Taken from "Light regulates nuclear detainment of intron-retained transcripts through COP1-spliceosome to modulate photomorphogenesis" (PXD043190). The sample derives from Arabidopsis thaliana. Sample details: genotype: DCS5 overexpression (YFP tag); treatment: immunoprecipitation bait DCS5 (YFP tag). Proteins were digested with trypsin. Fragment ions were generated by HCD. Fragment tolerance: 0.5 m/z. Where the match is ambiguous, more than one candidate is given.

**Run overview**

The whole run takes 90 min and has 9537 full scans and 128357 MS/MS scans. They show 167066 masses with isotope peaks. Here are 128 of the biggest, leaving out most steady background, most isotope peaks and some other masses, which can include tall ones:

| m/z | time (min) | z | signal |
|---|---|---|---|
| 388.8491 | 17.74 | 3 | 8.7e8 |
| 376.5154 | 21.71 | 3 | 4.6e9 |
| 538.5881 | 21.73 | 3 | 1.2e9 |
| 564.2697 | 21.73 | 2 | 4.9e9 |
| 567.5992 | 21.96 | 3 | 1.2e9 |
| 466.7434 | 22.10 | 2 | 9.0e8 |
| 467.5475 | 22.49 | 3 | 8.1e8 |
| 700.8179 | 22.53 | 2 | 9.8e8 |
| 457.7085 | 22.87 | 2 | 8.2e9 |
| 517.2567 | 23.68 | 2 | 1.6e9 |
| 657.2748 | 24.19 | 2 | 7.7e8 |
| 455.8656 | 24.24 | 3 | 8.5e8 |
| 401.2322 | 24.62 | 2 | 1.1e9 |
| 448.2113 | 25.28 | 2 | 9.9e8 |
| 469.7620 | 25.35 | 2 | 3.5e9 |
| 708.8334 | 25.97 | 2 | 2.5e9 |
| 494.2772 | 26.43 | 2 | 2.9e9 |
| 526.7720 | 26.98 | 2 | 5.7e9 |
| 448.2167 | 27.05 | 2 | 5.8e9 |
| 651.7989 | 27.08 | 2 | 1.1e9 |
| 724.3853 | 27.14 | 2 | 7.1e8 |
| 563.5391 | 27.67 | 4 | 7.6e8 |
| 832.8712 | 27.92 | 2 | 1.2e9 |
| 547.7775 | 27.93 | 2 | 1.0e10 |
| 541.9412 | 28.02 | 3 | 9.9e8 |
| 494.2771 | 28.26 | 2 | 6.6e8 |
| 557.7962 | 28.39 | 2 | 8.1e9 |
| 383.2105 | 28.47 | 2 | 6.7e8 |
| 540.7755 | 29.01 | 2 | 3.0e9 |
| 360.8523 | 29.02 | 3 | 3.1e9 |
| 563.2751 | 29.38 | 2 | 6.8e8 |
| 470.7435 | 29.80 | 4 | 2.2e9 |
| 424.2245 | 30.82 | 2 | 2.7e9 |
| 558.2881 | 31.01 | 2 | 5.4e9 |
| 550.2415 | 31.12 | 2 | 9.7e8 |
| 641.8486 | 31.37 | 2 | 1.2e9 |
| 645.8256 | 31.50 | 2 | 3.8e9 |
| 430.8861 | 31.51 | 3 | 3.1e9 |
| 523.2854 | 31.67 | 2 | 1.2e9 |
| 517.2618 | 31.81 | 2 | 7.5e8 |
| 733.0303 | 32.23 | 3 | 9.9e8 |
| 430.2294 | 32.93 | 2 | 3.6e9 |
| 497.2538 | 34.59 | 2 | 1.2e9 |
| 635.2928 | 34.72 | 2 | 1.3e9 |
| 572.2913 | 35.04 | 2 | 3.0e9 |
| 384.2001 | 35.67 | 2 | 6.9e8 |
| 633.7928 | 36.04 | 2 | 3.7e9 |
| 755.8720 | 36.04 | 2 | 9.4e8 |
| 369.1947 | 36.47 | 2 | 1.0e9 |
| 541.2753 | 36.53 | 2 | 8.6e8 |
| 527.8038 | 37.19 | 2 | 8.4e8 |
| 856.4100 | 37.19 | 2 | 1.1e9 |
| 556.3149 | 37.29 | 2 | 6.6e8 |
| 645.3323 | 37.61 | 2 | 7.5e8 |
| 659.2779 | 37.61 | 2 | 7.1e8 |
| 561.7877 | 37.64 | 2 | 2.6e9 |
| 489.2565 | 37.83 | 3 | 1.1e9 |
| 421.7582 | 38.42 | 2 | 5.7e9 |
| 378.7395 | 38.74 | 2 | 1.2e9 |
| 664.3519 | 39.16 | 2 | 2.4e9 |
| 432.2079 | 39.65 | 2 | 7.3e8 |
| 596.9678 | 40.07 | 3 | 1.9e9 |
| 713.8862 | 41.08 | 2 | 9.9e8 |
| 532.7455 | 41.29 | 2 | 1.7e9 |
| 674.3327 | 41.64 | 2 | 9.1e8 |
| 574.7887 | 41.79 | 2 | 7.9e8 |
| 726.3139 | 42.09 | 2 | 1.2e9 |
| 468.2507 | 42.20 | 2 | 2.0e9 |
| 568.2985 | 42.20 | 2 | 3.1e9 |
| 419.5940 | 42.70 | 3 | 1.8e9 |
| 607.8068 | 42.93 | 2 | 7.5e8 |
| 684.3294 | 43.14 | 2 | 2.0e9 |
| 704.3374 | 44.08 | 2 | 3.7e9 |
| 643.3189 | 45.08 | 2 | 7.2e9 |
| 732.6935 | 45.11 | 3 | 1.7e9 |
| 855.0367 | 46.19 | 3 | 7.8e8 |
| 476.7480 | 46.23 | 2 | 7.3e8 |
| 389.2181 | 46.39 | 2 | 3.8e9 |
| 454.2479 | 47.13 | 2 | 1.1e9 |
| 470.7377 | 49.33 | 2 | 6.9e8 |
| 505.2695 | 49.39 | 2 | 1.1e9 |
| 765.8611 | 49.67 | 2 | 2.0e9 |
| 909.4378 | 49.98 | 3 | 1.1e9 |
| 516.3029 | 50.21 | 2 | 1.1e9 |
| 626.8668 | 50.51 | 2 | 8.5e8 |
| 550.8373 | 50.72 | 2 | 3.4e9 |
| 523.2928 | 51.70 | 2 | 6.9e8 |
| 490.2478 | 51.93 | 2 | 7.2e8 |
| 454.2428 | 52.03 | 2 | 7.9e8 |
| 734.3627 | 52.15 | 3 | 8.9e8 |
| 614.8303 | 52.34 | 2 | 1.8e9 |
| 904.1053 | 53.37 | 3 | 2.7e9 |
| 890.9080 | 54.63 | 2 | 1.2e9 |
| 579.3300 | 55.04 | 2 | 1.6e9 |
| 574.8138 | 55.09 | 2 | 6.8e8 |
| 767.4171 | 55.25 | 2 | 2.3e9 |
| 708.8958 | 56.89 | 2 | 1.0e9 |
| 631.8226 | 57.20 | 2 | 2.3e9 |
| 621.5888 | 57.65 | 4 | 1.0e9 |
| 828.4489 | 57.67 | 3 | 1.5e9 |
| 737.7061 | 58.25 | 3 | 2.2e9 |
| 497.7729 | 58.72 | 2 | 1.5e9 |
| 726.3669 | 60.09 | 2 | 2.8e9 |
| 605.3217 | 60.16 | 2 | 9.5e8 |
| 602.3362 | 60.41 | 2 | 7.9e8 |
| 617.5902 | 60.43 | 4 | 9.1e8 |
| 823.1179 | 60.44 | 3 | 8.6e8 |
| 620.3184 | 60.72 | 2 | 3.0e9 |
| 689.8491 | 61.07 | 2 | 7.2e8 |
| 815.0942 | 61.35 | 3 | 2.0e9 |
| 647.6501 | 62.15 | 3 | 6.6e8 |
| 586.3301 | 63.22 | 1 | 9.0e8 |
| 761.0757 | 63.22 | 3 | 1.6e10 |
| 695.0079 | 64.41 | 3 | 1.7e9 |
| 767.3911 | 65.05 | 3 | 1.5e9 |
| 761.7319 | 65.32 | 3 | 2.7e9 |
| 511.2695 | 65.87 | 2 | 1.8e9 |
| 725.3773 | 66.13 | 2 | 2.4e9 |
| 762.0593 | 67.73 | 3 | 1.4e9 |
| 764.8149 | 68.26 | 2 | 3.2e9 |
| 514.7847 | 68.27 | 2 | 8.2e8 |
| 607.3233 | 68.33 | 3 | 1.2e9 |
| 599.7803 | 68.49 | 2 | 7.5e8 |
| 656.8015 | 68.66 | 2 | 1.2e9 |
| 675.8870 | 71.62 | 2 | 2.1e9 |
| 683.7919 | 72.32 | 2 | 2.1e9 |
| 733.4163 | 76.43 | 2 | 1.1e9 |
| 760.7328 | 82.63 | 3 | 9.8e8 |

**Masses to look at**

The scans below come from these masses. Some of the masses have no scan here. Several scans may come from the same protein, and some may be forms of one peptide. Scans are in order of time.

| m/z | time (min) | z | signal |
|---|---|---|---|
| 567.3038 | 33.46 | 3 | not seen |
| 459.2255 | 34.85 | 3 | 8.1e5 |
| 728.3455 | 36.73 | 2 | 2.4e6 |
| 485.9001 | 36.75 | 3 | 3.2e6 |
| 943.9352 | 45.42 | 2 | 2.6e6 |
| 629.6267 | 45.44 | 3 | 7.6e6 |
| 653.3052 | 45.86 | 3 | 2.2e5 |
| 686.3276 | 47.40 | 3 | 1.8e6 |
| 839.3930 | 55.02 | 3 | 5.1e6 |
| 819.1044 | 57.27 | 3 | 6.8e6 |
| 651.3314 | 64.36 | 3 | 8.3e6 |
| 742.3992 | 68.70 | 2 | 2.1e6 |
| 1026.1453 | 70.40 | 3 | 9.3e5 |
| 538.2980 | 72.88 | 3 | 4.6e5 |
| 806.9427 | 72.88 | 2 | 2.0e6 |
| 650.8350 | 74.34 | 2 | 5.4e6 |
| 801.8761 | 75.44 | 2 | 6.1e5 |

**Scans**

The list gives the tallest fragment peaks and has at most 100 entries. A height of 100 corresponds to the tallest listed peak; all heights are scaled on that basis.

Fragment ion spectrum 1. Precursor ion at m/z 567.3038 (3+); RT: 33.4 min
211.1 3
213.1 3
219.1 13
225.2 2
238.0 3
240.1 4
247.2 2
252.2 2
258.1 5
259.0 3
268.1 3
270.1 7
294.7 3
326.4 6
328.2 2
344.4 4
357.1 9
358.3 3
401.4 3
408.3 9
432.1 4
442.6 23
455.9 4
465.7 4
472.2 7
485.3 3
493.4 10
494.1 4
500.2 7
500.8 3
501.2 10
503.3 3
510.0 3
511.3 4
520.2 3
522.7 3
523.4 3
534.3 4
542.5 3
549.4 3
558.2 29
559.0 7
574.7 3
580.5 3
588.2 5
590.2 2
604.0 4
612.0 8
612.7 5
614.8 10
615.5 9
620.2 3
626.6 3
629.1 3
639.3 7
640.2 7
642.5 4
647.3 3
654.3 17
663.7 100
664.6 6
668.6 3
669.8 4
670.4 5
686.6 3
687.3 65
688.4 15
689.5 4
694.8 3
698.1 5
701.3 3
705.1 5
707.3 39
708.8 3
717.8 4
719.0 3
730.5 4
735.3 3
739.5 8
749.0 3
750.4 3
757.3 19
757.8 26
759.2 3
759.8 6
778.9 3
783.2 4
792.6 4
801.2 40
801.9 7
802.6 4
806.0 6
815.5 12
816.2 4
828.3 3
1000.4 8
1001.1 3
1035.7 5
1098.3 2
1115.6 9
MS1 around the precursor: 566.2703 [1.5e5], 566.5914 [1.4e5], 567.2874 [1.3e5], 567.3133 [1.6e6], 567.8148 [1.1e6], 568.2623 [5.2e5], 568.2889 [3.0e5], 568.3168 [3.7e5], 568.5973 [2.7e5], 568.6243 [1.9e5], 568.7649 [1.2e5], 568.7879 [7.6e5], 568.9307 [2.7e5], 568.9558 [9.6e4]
ID: VSTSPIDGQKPGTSGLR
Probability correct: 0.99
Protein: Probable phosphoglucomutase, cytoplasmic 1 (At1g23190, O49299) (or a close relative)
Fragment annotation: 357.1 [b4-H2O]; 358.3 [b4-H2O isotope]; 408.3 [y8++]; 442.6 [y13+++]; 501.2 [y10++]; 558.2 [y11++]; 614.8 [y12++]; 654.3 [y13-H2O++]; 663.7 [y13++]; 687.3 [y7]; 688.4 [y7 isotope]; 707.3 [y14++ or b15++]; 757.8 [y15++]; 801.2 [y16++]; 815.5 [y8]; 1000.4 [y10]; 1115.6 [y11]

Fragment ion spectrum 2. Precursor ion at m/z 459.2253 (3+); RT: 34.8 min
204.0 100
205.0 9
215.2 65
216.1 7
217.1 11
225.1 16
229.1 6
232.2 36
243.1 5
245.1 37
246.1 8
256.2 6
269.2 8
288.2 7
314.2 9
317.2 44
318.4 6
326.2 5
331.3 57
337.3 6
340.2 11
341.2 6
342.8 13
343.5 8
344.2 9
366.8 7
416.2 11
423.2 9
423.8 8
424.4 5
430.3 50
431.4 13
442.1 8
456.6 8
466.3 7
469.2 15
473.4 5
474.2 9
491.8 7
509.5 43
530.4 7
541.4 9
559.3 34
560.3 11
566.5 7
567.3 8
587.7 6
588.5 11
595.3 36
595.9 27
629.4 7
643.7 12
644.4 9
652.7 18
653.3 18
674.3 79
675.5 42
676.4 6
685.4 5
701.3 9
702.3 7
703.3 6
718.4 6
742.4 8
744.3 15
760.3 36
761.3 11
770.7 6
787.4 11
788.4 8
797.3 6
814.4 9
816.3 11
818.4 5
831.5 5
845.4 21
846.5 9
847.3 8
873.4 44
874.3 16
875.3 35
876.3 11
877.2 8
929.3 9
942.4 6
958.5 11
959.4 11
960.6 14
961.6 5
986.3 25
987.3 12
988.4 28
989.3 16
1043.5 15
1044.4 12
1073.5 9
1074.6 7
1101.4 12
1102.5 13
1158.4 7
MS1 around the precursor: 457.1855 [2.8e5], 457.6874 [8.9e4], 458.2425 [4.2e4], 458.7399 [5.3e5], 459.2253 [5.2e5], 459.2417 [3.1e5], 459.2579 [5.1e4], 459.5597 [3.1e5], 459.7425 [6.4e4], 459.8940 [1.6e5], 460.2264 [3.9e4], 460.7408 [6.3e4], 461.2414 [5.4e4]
ID: ADGDADRNMILGK
Probability correct: 0.99
Protein: Probable phosphoglucomutase, cytoplasmic 1 (At1g23190, O49299) (or a close relative)
Fragment annotation: 204.0 [y2]; 317.2 [y3]; 340.2 [y9+++]; 416.2 [y7++]; 430.3 [y4]; 431.4 [y4 isotope]; 509.5 [y9++]; 530.4 [b10++]; 595.3 [y11++]; 653.3 [y12++]; 701.3 [b7]; 797.3 [b8-H2O]; 831.5 [y7]

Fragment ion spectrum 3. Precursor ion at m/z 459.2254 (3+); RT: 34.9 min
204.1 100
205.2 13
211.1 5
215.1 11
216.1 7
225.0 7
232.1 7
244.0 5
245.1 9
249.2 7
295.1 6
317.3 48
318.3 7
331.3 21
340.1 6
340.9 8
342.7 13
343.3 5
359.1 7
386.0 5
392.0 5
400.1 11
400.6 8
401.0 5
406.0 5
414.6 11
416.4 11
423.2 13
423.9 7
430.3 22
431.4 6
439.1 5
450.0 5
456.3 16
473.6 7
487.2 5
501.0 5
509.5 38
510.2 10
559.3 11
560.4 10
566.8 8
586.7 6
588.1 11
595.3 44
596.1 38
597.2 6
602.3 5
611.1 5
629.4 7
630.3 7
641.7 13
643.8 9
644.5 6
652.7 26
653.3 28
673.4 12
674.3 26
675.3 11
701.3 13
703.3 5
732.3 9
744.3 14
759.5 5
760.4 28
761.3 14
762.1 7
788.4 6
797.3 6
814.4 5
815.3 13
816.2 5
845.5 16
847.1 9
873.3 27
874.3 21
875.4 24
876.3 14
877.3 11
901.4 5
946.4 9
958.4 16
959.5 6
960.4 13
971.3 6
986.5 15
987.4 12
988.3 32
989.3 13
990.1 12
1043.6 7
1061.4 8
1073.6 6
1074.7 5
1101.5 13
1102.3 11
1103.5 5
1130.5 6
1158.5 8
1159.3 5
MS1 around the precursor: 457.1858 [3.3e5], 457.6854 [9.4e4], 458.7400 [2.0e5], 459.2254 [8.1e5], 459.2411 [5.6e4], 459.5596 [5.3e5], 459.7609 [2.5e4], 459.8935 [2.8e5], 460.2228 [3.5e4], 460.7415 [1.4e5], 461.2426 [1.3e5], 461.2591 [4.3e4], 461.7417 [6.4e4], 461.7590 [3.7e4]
Same precursor as scan 2 and at about the same time. Shared peaks include that scan's b7, y2, y3, y7++, y9++, y11++ and y12++.
ID: ADGDADRNMILGK
Probability correct: 0.99
Protein: Probable phosphoglucomutase, cytoplasmic 1 (At1g23190, O49299) (or a close relative)
Fragment annotation: 204.1 [y2]; 317.3 [y3]; 359.1 [b4]; 416.4 [y7++]; 430.3 [y4 or b5]; 509.5 [y9++]; 566.8 [y10++]; 595.3 [y11++]; 653.3 [y12++]; 701.3 [b7]; 815.3 [b8]; 816.2 [b8 isotope]; 946.4 [b9]

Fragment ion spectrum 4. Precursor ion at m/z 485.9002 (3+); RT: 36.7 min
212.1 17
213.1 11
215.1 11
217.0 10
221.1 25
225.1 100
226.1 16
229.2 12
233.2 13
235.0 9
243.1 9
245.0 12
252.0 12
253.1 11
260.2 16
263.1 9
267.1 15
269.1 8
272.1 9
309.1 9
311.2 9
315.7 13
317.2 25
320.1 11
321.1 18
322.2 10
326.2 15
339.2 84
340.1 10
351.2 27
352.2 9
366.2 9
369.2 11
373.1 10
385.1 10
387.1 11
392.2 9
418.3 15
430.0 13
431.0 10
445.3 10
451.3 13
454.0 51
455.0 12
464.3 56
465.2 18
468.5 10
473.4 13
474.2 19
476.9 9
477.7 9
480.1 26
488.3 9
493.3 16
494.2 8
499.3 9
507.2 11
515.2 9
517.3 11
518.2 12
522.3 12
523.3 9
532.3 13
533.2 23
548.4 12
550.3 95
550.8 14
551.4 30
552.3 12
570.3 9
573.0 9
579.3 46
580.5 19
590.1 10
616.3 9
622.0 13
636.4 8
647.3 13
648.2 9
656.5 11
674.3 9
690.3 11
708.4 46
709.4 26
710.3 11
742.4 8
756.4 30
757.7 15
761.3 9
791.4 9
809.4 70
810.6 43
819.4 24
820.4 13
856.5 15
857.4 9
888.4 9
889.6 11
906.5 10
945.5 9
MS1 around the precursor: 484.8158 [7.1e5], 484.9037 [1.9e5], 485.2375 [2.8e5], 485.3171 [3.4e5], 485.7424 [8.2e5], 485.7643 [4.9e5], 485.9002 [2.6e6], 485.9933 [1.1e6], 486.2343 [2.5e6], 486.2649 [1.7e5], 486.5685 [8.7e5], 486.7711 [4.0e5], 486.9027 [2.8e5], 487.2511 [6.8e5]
ID: SHNPGGPTEDFGIK
Probability correct: 0.99
Protein: Probable phosphoglucomutase, cytoplasmic 1 (At1g23190, O49299) (or a close relative)
Fragment annotation: 225.1 [b2]; 260.2 [y2]; 311.2 [a3]; 317.2 [y3]; 321.1 [b3-H2O]; 339.2 [b3]; 454.0 [y8++]; 464.3 [y4]; 465.2 [y4 isotope]; 493.3 [b5]; 532.3 [b6-H2O]; 533.2 [b6-NH3]; 550.3 [b6]; 570.3 [b11++]; 579.3 [y5]; 580.5 [y5 isotope]; 616.3 [y12++]; 647.3 [b7]; 690.3 [y6-H2O]; 708.4 [y6]; 709.4 [y6 isotope]; 809.4 [y7]; 906.5 [y8]

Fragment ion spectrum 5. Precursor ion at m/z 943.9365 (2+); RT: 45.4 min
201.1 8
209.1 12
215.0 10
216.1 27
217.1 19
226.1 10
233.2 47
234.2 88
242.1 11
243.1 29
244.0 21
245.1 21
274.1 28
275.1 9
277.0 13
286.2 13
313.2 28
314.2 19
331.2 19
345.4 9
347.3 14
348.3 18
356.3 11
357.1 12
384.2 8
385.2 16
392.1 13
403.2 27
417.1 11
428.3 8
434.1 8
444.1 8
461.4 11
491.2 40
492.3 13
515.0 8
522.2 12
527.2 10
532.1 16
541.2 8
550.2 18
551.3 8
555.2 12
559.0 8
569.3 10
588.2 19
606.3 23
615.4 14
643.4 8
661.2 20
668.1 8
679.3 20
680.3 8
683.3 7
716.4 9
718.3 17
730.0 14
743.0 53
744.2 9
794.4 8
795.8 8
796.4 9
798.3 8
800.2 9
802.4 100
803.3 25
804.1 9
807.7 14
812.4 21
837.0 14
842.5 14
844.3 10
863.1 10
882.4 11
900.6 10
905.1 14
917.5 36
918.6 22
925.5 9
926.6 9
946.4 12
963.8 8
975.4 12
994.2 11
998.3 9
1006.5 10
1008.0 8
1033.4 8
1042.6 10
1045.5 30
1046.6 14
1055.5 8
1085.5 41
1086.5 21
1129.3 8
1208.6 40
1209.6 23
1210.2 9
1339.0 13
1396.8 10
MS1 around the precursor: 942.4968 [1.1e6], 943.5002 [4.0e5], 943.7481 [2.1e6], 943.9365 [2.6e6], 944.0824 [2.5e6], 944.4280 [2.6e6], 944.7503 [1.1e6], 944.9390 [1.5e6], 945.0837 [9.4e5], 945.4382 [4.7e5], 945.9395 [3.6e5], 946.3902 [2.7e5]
ID: SADEFEYKDPVDGSISK
Probability correct: 0.99
Protein: Probable phosphoglucomutase, cytoplasmic 1 (At1g23190, O49299)
Fragment annotation: 216.1 [y2-H2O]; 234.2 [y2]; 274.1 [b3]; 347.3 [y3]; 385.2 [b4-H2O]; 403.2 [b4]; 434.1 [y4]; 491.2 [y5]; 492.3 [y5 isotope]; 522.2 [a5]; 532.1 [b5-H2O]; 550.2 [b5]; 551.3 [b5 isotope]; 606.3 [y6]; 661.2 [b6-H2O]; 679.3 [b6]; 680.3 [b6 isotope]; 743.0 [y13++]; 798.3 [y14-H2O++]; 802.4 [y8]; 803.3 [y8 isotope]; 917.5 [y9]; 918.6 [y9 isotope]; 1045.5 [y10]; 1046.6 [y10 isotope]; 1085.5 [b9]; 1086.5 [b9 isotope]; 1208.6 [y11]; 1209.6 [y11 isotope]

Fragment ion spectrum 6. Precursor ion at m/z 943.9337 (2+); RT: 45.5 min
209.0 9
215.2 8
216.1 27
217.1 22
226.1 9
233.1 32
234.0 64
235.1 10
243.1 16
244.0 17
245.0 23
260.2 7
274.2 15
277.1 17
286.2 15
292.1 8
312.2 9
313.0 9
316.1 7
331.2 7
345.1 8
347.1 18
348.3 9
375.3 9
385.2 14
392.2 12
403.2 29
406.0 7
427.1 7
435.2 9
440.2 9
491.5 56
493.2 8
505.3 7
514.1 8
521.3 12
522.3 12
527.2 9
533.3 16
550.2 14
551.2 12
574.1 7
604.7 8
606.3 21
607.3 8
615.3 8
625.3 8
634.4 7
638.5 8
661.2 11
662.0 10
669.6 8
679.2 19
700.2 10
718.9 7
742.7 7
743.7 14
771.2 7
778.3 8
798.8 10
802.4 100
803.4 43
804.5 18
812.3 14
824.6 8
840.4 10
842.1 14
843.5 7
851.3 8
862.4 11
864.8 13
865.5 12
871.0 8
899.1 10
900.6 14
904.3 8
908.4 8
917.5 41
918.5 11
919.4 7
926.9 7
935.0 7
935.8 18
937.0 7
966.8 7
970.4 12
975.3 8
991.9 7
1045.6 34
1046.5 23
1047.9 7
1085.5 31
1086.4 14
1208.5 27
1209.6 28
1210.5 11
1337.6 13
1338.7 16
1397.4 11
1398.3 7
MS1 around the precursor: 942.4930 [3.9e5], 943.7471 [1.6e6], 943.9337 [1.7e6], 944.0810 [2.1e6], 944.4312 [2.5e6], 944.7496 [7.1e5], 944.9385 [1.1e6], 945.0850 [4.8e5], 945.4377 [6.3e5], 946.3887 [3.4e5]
The same precursor as scan 5 and at about the same time. Recurring here: that scan's y2, y3, y5, y6, y8, y9, y10 and y11.
ID: SADEFEYKDPVDGSISK
Probability correct: 0.99
Protein: Probable phosphoglucomutase, cytoplasmic 1 (At1g23190, O49299)
Fragment annotation: 216.1 [y2-H2O]; 234.0 [y2]; 274.2 [b3]; 347.1 [y3]; 403.2 [b4]; 491.5 [y5]; 550.2 [b5]; 604.7 [y11++]; 606.3 [y6]; 607.3 [y6 isotope]; 661.2 [b6-H2O]; 669.6 [y12++]; 679.2 [b6]; 802.4 [y8]; 803.4 [y8 isotope]; 900.6 [y16++]; 917.5 [y9]; 918.5 [y9 isotope]; 935.0 [parent-H2O++]; 970.4 [b8]; 1045.6 [y10]; 1046.5 [y10 isotope]; 1085.5 [b9]; 1086.4 [b9 isotope]; 1208.5 [y11]; 1337.6 [y12]

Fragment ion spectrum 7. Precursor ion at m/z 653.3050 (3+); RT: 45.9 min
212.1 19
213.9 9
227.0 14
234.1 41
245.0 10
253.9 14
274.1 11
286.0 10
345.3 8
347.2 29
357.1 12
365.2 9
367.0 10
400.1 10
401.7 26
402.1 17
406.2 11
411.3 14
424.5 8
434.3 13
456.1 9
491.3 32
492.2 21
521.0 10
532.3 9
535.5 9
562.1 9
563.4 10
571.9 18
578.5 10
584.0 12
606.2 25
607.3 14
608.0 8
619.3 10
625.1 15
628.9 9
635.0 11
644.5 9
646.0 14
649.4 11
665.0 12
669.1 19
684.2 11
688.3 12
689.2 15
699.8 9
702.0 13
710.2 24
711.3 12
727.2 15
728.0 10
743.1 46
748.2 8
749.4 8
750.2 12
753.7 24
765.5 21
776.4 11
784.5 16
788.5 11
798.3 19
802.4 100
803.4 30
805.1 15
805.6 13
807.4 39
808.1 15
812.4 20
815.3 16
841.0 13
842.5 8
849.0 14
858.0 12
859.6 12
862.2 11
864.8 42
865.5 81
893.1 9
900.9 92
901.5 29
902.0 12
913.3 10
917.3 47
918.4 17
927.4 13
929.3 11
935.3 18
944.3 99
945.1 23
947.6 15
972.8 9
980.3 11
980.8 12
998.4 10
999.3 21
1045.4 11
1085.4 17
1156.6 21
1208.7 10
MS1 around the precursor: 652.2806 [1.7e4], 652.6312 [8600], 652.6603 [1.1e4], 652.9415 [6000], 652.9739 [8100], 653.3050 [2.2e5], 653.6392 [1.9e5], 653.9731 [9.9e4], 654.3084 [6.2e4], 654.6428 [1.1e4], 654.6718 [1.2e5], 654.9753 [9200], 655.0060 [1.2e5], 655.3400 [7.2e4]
Compared with scan 5, this peptide measures about 71.03 Da heavier. Recurring here: that scan's y3, y4, y5, y6, y8, y9, y11 and y13++. Moved by the same mass: scan 5's b6 to 750.2 (b7 here).
ID: ASADEFEYKDPVDGSISK
Probability correct: 0.99
Protein: Probable phosphoglucomutase, cytoplasmic 1 (At1g23190, O49299)
Fragment annotation: 212.1 [b3-H2O]; 234.1 [y2]; 347.2 [y3]; 434.3 [y4]; 456.1 [b5-H2O]; 491.3 [y5]; 606.2 [y6]; 688.3 [y7-NH3]; 743.1 [y13++]; 750.2 [b7]; 802.4 [y8]; 803.4 [y8 isotope]; 807.4 [y14++]; 864.8 [y15++]; 900.9 [y16++]; 913.3 [b8]; 917.3 [y9]; 918.4 [y9 isotope]; 944.3 [y17++]; 1208.7 [y11]

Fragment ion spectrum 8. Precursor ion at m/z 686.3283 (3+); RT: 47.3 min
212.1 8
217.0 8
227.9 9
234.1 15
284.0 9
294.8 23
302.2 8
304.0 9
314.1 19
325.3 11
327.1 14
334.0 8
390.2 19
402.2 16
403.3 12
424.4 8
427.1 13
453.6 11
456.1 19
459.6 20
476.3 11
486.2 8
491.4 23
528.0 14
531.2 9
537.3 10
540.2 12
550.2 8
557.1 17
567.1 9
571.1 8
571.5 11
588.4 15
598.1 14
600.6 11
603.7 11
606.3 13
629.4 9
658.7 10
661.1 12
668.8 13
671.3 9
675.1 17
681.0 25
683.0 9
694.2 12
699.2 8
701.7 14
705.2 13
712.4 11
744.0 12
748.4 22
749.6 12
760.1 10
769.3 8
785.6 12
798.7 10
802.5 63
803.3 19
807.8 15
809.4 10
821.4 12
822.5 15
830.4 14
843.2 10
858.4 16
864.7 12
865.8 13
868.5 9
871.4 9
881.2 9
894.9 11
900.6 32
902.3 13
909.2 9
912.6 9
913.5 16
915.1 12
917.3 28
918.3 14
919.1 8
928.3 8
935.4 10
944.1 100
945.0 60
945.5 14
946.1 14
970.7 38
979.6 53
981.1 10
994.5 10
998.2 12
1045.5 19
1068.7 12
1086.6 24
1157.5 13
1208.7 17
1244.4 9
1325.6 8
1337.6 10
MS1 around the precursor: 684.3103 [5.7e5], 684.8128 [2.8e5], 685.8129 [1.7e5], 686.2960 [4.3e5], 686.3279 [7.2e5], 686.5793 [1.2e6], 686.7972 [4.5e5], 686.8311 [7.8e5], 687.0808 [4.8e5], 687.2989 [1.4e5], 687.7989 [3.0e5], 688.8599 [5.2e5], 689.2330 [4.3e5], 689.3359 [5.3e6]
Compared with scan 7, this peptide measures about 99.07 Da heavier. The peaks in common include that scan's y2, y5, y6, y8, y11, y16++ and y17++.
ID: VASADEFEYKDPVDGSISK
Probability correct: 0.99
Protein: Probable phosphoglucomutase, cytoplasmic 1 (At1g23190, O49299)
Fragment annotation: 234.1 [y2]; 459.6 [y9++]; 491.4 [y5]; 588.4 [y6-H2O]; 606.3 [y6]; 705.2 [y7]; 802.5 [y8]; 803.3 [y8 isotope]; 900.6 [y16++]; 912.6 [b17++]; 944.1 [y17++]; 970.7 [y18-H2O++]; 979.6 [y18++]; 1045.5 [y10]; 1208.7 [y11]; 1337.6 [y12]

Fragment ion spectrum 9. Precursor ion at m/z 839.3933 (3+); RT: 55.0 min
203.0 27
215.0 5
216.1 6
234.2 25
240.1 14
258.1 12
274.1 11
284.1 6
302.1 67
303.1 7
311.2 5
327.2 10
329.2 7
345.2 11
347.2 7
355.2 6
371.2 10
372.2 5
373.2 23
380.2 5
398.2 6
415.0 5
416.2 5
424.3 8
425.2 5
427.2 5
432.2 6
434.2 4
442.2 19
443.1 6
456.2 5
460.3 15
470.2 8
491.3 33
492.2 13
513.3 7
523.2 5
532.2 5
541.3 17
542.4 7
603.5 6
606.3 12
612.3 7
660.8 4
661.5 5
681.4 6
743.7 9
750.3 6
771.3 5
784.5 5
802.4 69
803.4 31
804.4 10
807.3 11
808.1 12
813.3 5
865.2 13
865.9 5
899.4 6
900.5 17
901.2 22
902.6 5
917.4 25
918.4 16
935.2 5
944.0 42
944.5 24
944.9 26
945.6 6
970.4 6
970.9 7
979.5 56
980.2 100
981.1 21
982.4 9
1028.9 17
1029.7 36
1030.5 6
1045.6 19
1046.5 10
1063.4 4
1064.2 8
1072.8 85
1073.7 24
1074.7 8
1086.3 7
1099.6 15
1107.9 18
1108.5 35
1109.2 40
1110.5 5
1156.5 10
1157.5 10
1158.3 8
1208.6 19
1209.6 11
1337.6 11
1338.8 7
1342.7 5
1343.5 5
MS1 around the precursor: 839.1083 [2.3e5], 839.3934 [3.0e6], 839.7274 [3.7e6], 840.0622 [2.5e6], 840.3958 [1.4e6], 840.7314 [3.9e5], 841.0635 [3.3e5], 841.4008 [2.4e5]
Against scan 8, this peptide measures about 459.19 Da heavier. The peaks in common include that scan's y5, y6, y8, y10, y11, y12, y17++ and y18++.
ID: SDVASVASADEFEYKDPVDGSISK
Probability correct: 0.99
Protein: Probable phosphoglucomutase, cytoplasmic 1 (At1g23190, O49299)
Fragment annotation: 203.0 [b2]; 216.1 [y2-H2O]; 234.2 [y2]; 274.1 [a3]; 284.1 [b3-H2O]; 302.1 [b3]; 329.2 [y3-H2O]; 345.2 [a4]; 347.2 [y3]; 355.2 [b4-H2O]; 373.2 [b4]; 432.2 [a5]; 434.2 [y4]; 442.2 [b5-H2O]; 443.1 [b5-H2O isotope]; 460.3 [b5]; 491.3 [y5]; 492.2 [y5 isotope]; 541.3 [b6-H2O]; 542.4 [b6-H2O isotope]; 606.3 [y6]; 612.3 [b7-H2O]; 784.5 [y8-H2O]; 802.4 [y8]; 803.4 [y8 isotope]; 807.3 [y14++]; 865.2 [y15++]; 899.4 [y9-H2O]; 900.5 [y16++ or y9-NH3]; 917.4 [y9]; 918.4 [y9 isotope]; 944.0 [y17++]; 979.5 [y18++]; 1028.9 [y19++]; 1045.6 [y10]; 1046.5 [y10 isotope]; 1072.8 [y20++]; 1108.5 [y21++]; 1157.5 [y22++]; 1208.6 [y11]; 1209.6 [y11 isotope]; 1337.6 [y12]; 1338.8 [y12 isotope]

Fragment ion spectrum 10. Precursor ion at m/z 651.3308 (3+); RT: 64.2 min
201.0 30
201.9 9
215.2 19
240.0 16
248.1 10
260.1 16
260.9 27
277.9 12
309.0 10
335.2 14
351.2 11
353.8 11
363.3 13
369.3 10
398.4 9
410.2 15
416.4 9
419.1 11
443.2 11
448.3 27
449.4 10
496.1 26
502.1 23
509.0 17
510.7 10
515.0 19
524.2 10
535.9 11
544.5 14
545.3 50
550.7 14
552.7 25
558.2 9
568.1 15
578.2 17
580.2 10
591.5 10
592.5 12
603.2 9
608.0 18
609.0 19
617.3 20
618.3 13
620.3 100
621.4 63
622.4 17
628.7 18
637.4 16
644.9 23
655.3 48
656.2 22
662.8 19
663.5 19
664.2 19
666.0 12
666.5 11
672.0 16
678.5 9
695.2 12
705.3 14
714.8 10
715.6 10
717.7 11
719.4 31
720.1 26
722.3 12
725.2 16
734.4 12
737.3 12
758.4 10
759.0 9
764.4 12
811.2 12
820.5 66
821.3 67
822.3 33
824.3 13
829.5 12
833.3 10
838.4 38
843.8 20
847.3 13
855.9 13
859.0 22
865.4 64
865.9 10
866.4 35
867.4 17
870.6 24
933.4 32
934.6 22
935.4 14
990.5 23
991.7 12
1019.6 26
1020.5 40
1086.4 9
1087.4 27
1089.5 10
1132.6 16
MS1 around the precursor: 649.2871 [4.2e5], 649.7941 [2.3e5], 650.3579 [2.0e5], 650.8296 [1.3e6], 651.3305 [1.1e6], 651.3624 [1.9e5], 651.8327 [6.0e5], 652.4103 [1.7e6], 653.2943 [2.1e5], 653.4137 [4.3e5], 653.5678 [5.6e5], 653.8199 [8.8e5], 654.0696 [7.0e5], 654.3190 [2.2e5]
ID: SLDDHSPLPGITVGDIGMK
Probability correct: 0.99
Protein: Putative peroxisomal acyl-coenzyme A oxidase 1.2 (ACX1.2, Q9ZQP2)
Fragment annotation: 201.0 [b2]; 260.1 [y2-H2O]; 335.2 [y3]; 448.3 [y4]; 449.4 [y4 isotope]; 544.5 [y11++]; 545.3 [y5-H2O]; 568.1 [b5]; 617.3 [b12++]; 620.3 [y6]; 655.3 [b6]; 656.2 [b6 isotope]; 719.4 [y7]; 820.5 [y8]; 838.4 [b17++]; 865.4 [b8]; 933.4 [y18++ or y9]; 990.5 [y10]; 1019.6 [b10]; 1132.6 [b11]

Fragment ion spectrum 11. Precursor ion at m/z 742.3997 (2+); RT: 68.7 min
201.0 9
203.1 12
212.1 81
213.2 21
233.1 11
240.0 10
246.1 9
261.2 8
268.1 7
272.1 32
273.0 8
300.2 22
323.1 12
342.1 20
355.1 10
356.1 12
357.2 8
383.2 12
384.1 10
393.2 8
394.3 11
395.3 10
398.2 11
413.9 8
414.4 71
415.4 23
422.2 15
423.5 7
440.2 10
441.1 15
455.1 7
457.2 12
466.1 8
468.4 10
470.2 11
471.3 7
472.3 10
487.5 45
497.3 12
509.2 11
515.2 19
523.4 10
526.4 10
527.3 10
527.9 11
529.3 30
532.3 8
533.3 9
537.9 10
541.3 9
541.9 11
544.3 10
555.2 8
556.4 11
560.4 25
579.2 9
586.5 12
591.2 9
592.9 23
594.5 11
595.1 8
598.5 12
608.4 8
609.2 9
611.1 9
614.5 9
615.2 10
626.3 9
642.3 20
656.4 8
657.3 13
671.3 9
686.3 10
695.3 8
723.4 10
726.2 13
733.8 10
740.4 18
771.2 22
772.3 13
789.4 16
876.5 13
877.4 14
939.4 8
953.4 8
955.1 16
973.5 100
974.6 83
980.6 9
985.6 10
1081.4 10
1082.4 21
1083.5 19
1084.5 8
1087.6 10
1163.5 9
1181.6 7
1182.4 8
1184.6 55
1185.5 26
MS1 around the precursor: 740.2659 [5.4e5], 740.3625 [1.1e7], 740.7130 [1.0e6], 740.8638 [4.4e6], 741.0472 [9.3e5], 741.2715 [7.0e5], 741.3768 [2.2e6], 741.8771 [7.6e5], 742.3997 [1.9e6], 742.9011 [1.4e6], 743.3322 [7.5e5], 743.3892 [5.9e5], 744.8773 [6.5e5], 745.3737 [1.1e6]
ID: LWPNPSFIDPAVK
Probability correct: 0.99
Protein: hypothetical protein (At3g20680, A0A384KMG1)
Fragment annotation: 246.1 [y2]; 272.1 [a2]; 300.2 [b2 or y3-NH3]; 414.4 [y4]; 415.4 [y4 isotope]; 487.5 [y9++]; 529.3 [y5]; 544.3 [y10++]; 591.2 [b5-NH3]; 592.9 [y11++]; 608.4 [b5]; 642.3 [y6]; 695.3 [b6]; 789.4 [y7]; 876.5 [y8]; 973.5 [y9]; 1087.6 [y10]; 1184.6 [y11]; 1185.5 [y11 isotope]

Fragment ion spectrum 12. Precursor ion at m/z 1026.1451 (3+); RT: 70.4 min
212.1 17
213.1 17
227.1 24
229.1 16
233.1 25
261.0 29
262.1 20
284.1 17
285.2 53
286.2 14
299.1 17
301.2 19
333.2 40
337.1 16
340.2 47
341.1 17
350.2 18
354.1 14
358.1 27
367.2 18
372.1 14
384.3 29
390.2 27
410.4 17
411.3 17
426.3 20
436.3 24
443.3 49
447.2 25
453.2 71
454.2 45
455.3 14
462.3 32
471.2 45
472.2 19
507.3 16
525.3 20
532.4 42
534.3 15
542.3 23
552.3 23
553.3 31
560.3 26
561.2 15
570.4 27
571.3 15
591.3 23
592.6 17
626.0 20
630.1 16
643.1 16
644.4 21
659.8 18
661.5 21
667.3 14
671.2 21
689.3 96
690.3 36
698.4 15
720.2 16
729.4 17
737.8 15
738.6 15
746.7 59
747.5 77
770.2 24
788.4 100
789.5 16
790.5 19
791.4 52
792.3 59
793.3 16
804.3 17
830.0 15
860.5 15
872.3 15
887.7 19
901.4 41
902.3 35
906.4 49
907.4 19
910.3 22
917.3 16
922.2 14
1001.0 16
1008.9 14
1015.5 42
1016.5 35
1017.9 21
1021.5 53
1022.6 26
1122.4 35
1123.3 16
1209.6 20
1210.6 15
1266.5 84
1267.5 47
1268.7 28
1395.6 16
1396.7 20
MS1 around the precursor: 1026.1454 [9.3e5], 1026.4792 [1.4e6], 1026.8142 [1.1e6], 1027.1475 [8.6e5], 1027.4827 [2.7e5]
ID: SVNGLVPYEGLEVINPEGSTDDAEEEASR
Probability correct: 0.99
Protein: Oxysterol-binding protein-related protein 3B (ORP3B, Q9SR33)
Fragment annotation: 262.1 [y2]; 284.1 [b3-NH3]; 301.2 [b3]; 333.2 [y3]; 453.2 [b5-H2O]; 462.3 [y4]; 471.2 [b5]; 472.2 [b5 isotope]; 552.3 [b6-H2O]; 553.3 [b6-NH3]; 570.4 [b6]; 591.3 [y5]; 667.3 [b7]; 698.4 [y13++]; 720.2 [y6]; 746.7 [y14++]; 791.4 [y7]; 860.5 [y16++]; 906.4 [y8]; 907.4 [y8 isotope]; 1021.5 [y9]; 1022.6 [y9 isotope]; 1122.4 [y10]; 1123.3 [y10 isotope]; 1209.6 [y11]; 1210.6 [y11 isotope]; 1266.5 [y12]; 1267.5 [y12 isotope]; 1395.6 [y13]

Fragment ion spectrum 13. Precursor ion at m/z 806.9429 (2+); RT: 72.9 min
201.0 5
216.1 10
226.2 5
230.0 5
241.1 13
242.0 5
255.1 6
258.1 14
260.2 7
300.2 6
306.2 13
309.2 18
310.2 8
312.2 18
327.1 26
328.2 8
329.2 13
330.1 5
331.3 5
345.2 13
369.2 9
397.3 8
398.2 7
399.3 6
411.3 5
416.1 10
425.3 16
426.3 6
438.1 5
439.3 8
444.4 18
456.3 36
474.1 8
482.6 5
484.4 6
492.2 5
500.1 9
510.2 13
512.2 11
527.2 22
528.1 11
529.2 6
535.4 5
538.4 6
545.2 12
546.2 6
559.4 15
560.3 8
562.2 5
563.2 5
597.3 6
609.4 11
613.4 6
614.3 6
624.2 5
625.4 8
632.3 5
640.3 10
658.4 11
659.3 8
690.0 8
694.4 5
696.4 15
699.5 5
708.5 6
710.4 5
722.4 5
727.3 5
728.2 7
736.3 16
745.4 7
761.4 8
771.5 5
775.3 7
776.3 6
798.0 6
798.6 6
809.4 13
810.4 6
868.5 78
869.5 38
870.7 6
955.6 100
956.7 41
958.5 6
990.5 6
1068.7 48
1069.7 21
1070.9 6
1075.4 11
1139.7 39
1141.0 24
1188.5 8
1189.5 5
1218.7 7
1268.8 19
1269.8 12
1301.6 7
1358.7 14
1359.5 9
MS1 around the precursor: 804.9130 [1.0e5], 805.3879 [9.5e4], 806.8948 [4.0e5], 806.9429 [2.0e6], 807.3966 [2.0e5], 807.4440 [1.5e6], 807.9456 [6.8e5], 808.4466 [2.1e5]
ID: ESQEALSPLVDLALK
Probability correct: 0.98
Protein: Probable phosphoglucomutase, cytoplasmic 1 (At1g23190, O49299)
Fragment annotation: 260.2 [y2]; 331.3 [y3]; 345.2 [b3]; 444.4 [y4]; 456.3 [b4-H2O]; 474.1 [b4]; 527.2 [b5-H2O]; 528.1 [b5-H2O isotope]; 545.2 [b5]; 546.2 [b5 isotope]; 559.4 [y5]; 640.3 [b6-H2O]; 658.4 [b6 or y6]; 727.3 [b7-H2O]; 745.4 [b7]; 771.5 [y7]; 798.0 [parent-H2O++]; 868.5 [y8]; 869.5 [y8 isotope]; 955.6 [y9]; 956.7 [y9 isotope]; 1068.7 [y10]; 1069.7 [y10 isotope]; 1139.7 [y11]; 1268.8 [y12]; 1269.8 [y12 isotope]

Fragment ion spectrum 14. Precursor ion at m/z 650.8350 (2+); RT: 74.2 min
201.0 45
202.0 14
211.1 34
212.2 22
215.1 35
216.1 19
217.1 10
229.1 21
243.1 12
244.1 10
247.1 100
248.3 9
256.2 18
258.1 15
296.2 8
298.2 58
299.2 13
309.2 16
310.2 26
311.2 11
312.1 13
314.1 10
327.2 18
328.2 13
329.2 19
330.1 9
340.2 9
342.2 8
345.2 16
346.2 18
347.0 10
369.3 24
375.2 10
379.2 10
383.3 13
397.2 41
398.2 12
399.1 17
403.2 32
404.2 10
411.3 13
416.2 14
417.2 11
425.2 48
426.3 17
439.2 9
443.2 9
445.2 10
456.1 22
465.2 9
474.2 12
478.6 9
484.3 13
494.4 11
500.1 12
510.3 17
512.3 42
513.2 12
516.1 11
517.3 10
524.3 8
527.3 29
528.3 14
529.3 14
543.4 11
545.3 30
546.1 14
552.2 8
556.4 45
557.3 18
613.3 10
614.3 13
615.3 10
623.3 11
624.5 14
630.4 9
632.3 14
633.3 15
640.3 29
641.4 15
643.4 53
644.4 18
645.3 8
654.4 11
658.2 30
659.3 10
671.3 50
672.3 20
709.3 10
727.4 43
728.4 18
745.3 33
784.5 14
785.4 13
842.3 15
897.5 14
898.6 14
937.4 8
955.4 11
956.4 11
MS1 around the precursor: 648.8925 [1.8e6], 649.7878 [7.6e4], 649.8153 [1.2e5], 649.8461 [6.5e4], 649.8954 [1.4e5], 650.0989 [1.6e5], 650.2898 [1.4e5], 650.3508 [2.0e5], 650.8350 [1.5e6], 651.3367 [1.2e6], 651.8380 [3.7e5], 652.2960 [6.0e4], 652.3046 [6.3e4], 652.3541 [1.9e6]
Relative to scan 13, the neutral mass is about 312.22 Da lighter. Recurring here: scan 13's b3, b4, b5 and b7. Shifted by that mass: scan 13's y5 to 247.1 (y2 here), y8 to 556.4 (y5 here), y9 to 643.4 (y6 here).
ID: ESQEALSPLVDL
Probability correct: 0.99
Protein: Probable phosphoglucomutase, cytoplasmic 1 (At1g23190, O49299)
Fragment annotation: 247.1 [y2]; 327.2 [b3-H2O]; 345.2 [b3]; 346.2 [y3]; 456.1 [b4-H2O]; 474.2 [b4]; 527.3 [b5-H2O]; 545.3 [b5]; 546.1 [b5 isotope]; 556.4 [y5]; 557.3 [y5 isotope]; 640.3 [b6-H2O]; 641.4 [b6-H2O isotope]; 643.4 [y6]; 644.4 [y6 isotope]; 658.2 [b6]; 659.3 [b6 isotope]; 727.4 [b7-H2O]; 728.4 [b7-H2O isotope]; 745.3 [b7]; 842.3 [b8]; 937.4 [b9-H2O]; 955.4 [b9]

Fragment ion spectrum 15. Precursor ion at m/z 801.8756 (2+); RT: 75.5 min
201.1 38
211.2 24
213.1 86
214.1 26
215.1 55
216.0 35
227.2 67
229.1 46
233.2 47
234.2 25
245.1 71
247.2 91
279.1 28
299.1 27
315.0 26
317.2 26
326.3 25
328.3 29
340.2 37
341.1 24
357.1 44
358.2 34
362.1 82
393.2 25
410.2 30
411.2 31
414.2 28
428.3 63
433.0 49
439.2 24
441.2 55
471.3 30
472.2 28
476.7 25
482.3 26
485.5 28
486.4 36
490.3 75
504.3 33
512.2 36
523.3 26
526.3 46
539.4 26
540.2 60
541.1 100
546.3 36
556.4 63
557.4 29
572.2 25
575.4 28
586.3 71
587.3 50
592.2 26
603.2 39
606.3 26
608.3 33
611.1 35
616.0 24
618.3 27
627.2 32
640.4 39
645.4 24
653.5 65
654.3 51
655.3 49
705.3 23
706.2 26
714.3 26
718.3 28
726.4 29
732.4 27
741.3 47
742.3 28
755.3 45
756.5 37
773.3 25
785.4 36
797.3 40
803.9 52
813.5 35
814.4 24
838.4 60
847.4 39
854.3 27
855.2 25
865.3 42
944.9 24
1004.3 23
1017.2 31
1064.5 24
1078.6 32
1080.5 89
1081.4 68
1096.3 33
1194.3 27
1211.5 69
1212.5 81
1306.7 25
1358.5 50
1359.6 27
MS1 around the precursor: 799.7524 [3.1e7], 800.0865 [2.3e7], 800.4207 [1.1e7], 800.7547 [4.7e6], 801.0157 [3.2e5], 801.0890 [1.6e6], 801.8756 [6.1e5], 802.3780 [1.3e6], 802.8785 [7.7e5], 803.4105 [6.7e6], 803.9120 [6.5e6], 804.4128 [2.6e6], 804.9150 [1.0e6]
ID: SGAPDPESPNQMFIL
Probability correct: 0.90
Protein: At1g19690 (At1g19690, Q147R9)
Fragment annotation: 227.2 [y2-H2O]; 245.1 [y2]; 410.2 [b5-H2O]; 428.3 [b5]; 523.3 [y4]; 741.3 [b8]; 742.3 [b8 isotope]; 838.4 [b9]; 1078.6 [y9]; 1080.5 [b11]; 1081.4 [b11 isotope]; 1211.5 [b12]; 1358.5 [b13]; 1359.6 [b13 isotope]

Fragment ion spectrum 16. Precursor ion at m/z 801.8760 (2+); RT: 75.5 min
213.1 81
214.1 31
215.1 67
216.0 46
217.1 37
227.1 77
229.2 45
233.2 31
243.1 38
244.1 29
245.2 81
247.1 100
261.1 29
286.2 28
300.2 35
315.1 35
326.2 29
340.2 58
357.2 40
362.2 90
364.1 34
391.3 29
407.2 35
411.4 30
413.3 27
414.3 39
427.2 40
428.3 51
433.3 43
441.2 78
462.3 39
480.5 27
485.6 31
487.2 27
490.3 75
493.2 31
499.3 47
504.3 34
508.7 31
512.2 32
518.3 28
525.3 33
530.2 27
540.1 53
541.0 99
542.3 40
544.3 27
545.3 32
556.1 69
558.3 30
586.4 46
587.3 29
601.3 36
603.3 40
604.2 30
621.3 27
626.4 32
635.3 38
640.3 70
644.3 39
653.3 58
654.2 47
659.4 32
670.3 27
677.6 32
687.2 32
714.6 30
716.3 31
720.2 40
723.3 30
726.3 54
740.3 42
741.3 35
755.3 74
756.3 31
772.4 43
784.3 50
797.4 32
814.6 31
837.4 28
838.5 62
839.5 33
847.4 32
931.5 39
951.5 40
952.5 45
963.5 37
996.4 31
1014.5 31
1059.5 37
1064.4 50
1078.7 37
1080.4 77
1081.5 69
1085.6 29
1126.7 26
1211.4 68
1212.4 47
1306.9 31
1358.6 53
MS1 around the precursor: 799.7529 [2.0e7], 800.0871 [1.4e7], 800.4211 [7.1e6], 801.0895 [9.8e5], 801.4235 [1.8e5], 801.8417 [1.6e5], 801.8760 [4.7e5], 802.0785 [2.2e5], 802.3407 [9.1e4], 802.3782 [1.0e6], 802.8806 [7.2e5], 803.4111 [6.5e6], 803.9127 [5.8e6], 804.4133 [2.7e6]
The same precursor as scan 15 and at about the same time. Shared peaks include that scan's b5, b9, b11, b12, b13, y2 and y9.
ID: SGAPDPESPNQMFIL
Probability correct: 0.90
Protein: At1g19690 (At1g19690, Q147R9)
Fragment annotation: 245.2 [y2]; 428.3 [b5]; 525.3 [b6]; 723.3 [b8-H2O]; 838.5 [b9]; 839.5 [b9 isotope]; 952.5 [b10]; 1078.7 [y9]; 1080.4 [b11]; 1211.4 [b12]; 1212.4 [b12 isotope]; 1358.6 [b13]

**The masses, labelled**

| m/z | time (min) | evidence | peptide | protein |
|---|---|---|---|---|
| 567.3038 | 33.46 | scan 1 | VSTSPIDGQKPGTSGLR | At1g23190 (or a close relative) |
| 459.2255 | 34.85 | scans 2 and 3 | ADGDADRNMILGK | At1g23190 (or a close relative) |
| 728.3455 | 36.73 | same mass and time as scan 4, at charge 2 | SHNPGGPTEDFGIK | At1g23190 (or a close relative) |
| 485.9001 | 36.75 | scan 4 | SHNPGGPTEDFGIK | At1g23190 (or a close relative) |
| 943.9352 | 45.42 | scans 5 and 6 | SADEFEYKDPVDGSISK | At1g23190 |
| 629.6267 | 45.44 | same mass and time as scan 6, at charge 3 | SADEFEYKDPVDGSISK | At1g23190 |
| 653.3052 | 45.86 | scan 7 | ASADEFEYKDPVDGSISK | At1g23190 |
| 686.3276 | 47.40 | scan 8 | VASADEFEYKDPVDGSISK | At1g23190 |
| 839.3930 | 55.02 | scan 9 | SDVASVASADEFEYKDPVDGSISK | At1g23190 |
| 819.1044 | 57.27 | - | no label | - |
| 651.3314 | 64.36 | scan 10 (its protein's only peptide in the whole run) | SLDDHSPLPGITVGDIGMK | ACX1.2 (rests on one peptide) |
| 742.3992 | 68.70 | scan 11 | LWPNPSFIDPAVK | hypothetical protein (A0A384KMG1) |
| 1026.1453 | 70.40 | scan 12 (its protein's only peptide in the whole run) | SVNGLVPYEGLEVINPEGSTDDAEEEASR | ORP3B (rests on one peptide) |
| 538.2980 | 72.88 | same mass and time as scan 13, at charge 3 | ESQEALSPLVDLALK | At1g23190 |
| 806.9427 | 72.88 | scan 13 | ESQEALSPLVDLALK | At1g23190 |
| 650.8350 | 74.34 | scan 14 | ESQEALSPLVDL | At1g23190 |
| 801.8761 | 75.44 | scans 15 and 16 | SGAPDPESPNQMFIL | At1g19690 (Q147R9) |

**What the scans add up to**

- Scans 1, 2, 3, 4, 5, 6, 7, 8, 9, 13 and 14: 9 peptides of Probable phosphoglucomutase, cytoplasmic 1 (At1g23190, O49299). These scans cover residues 8-24, 123-136, 298-310, 484-507 and 552-566 of its 583 residues. 3 of the peptides could also come from a close relative.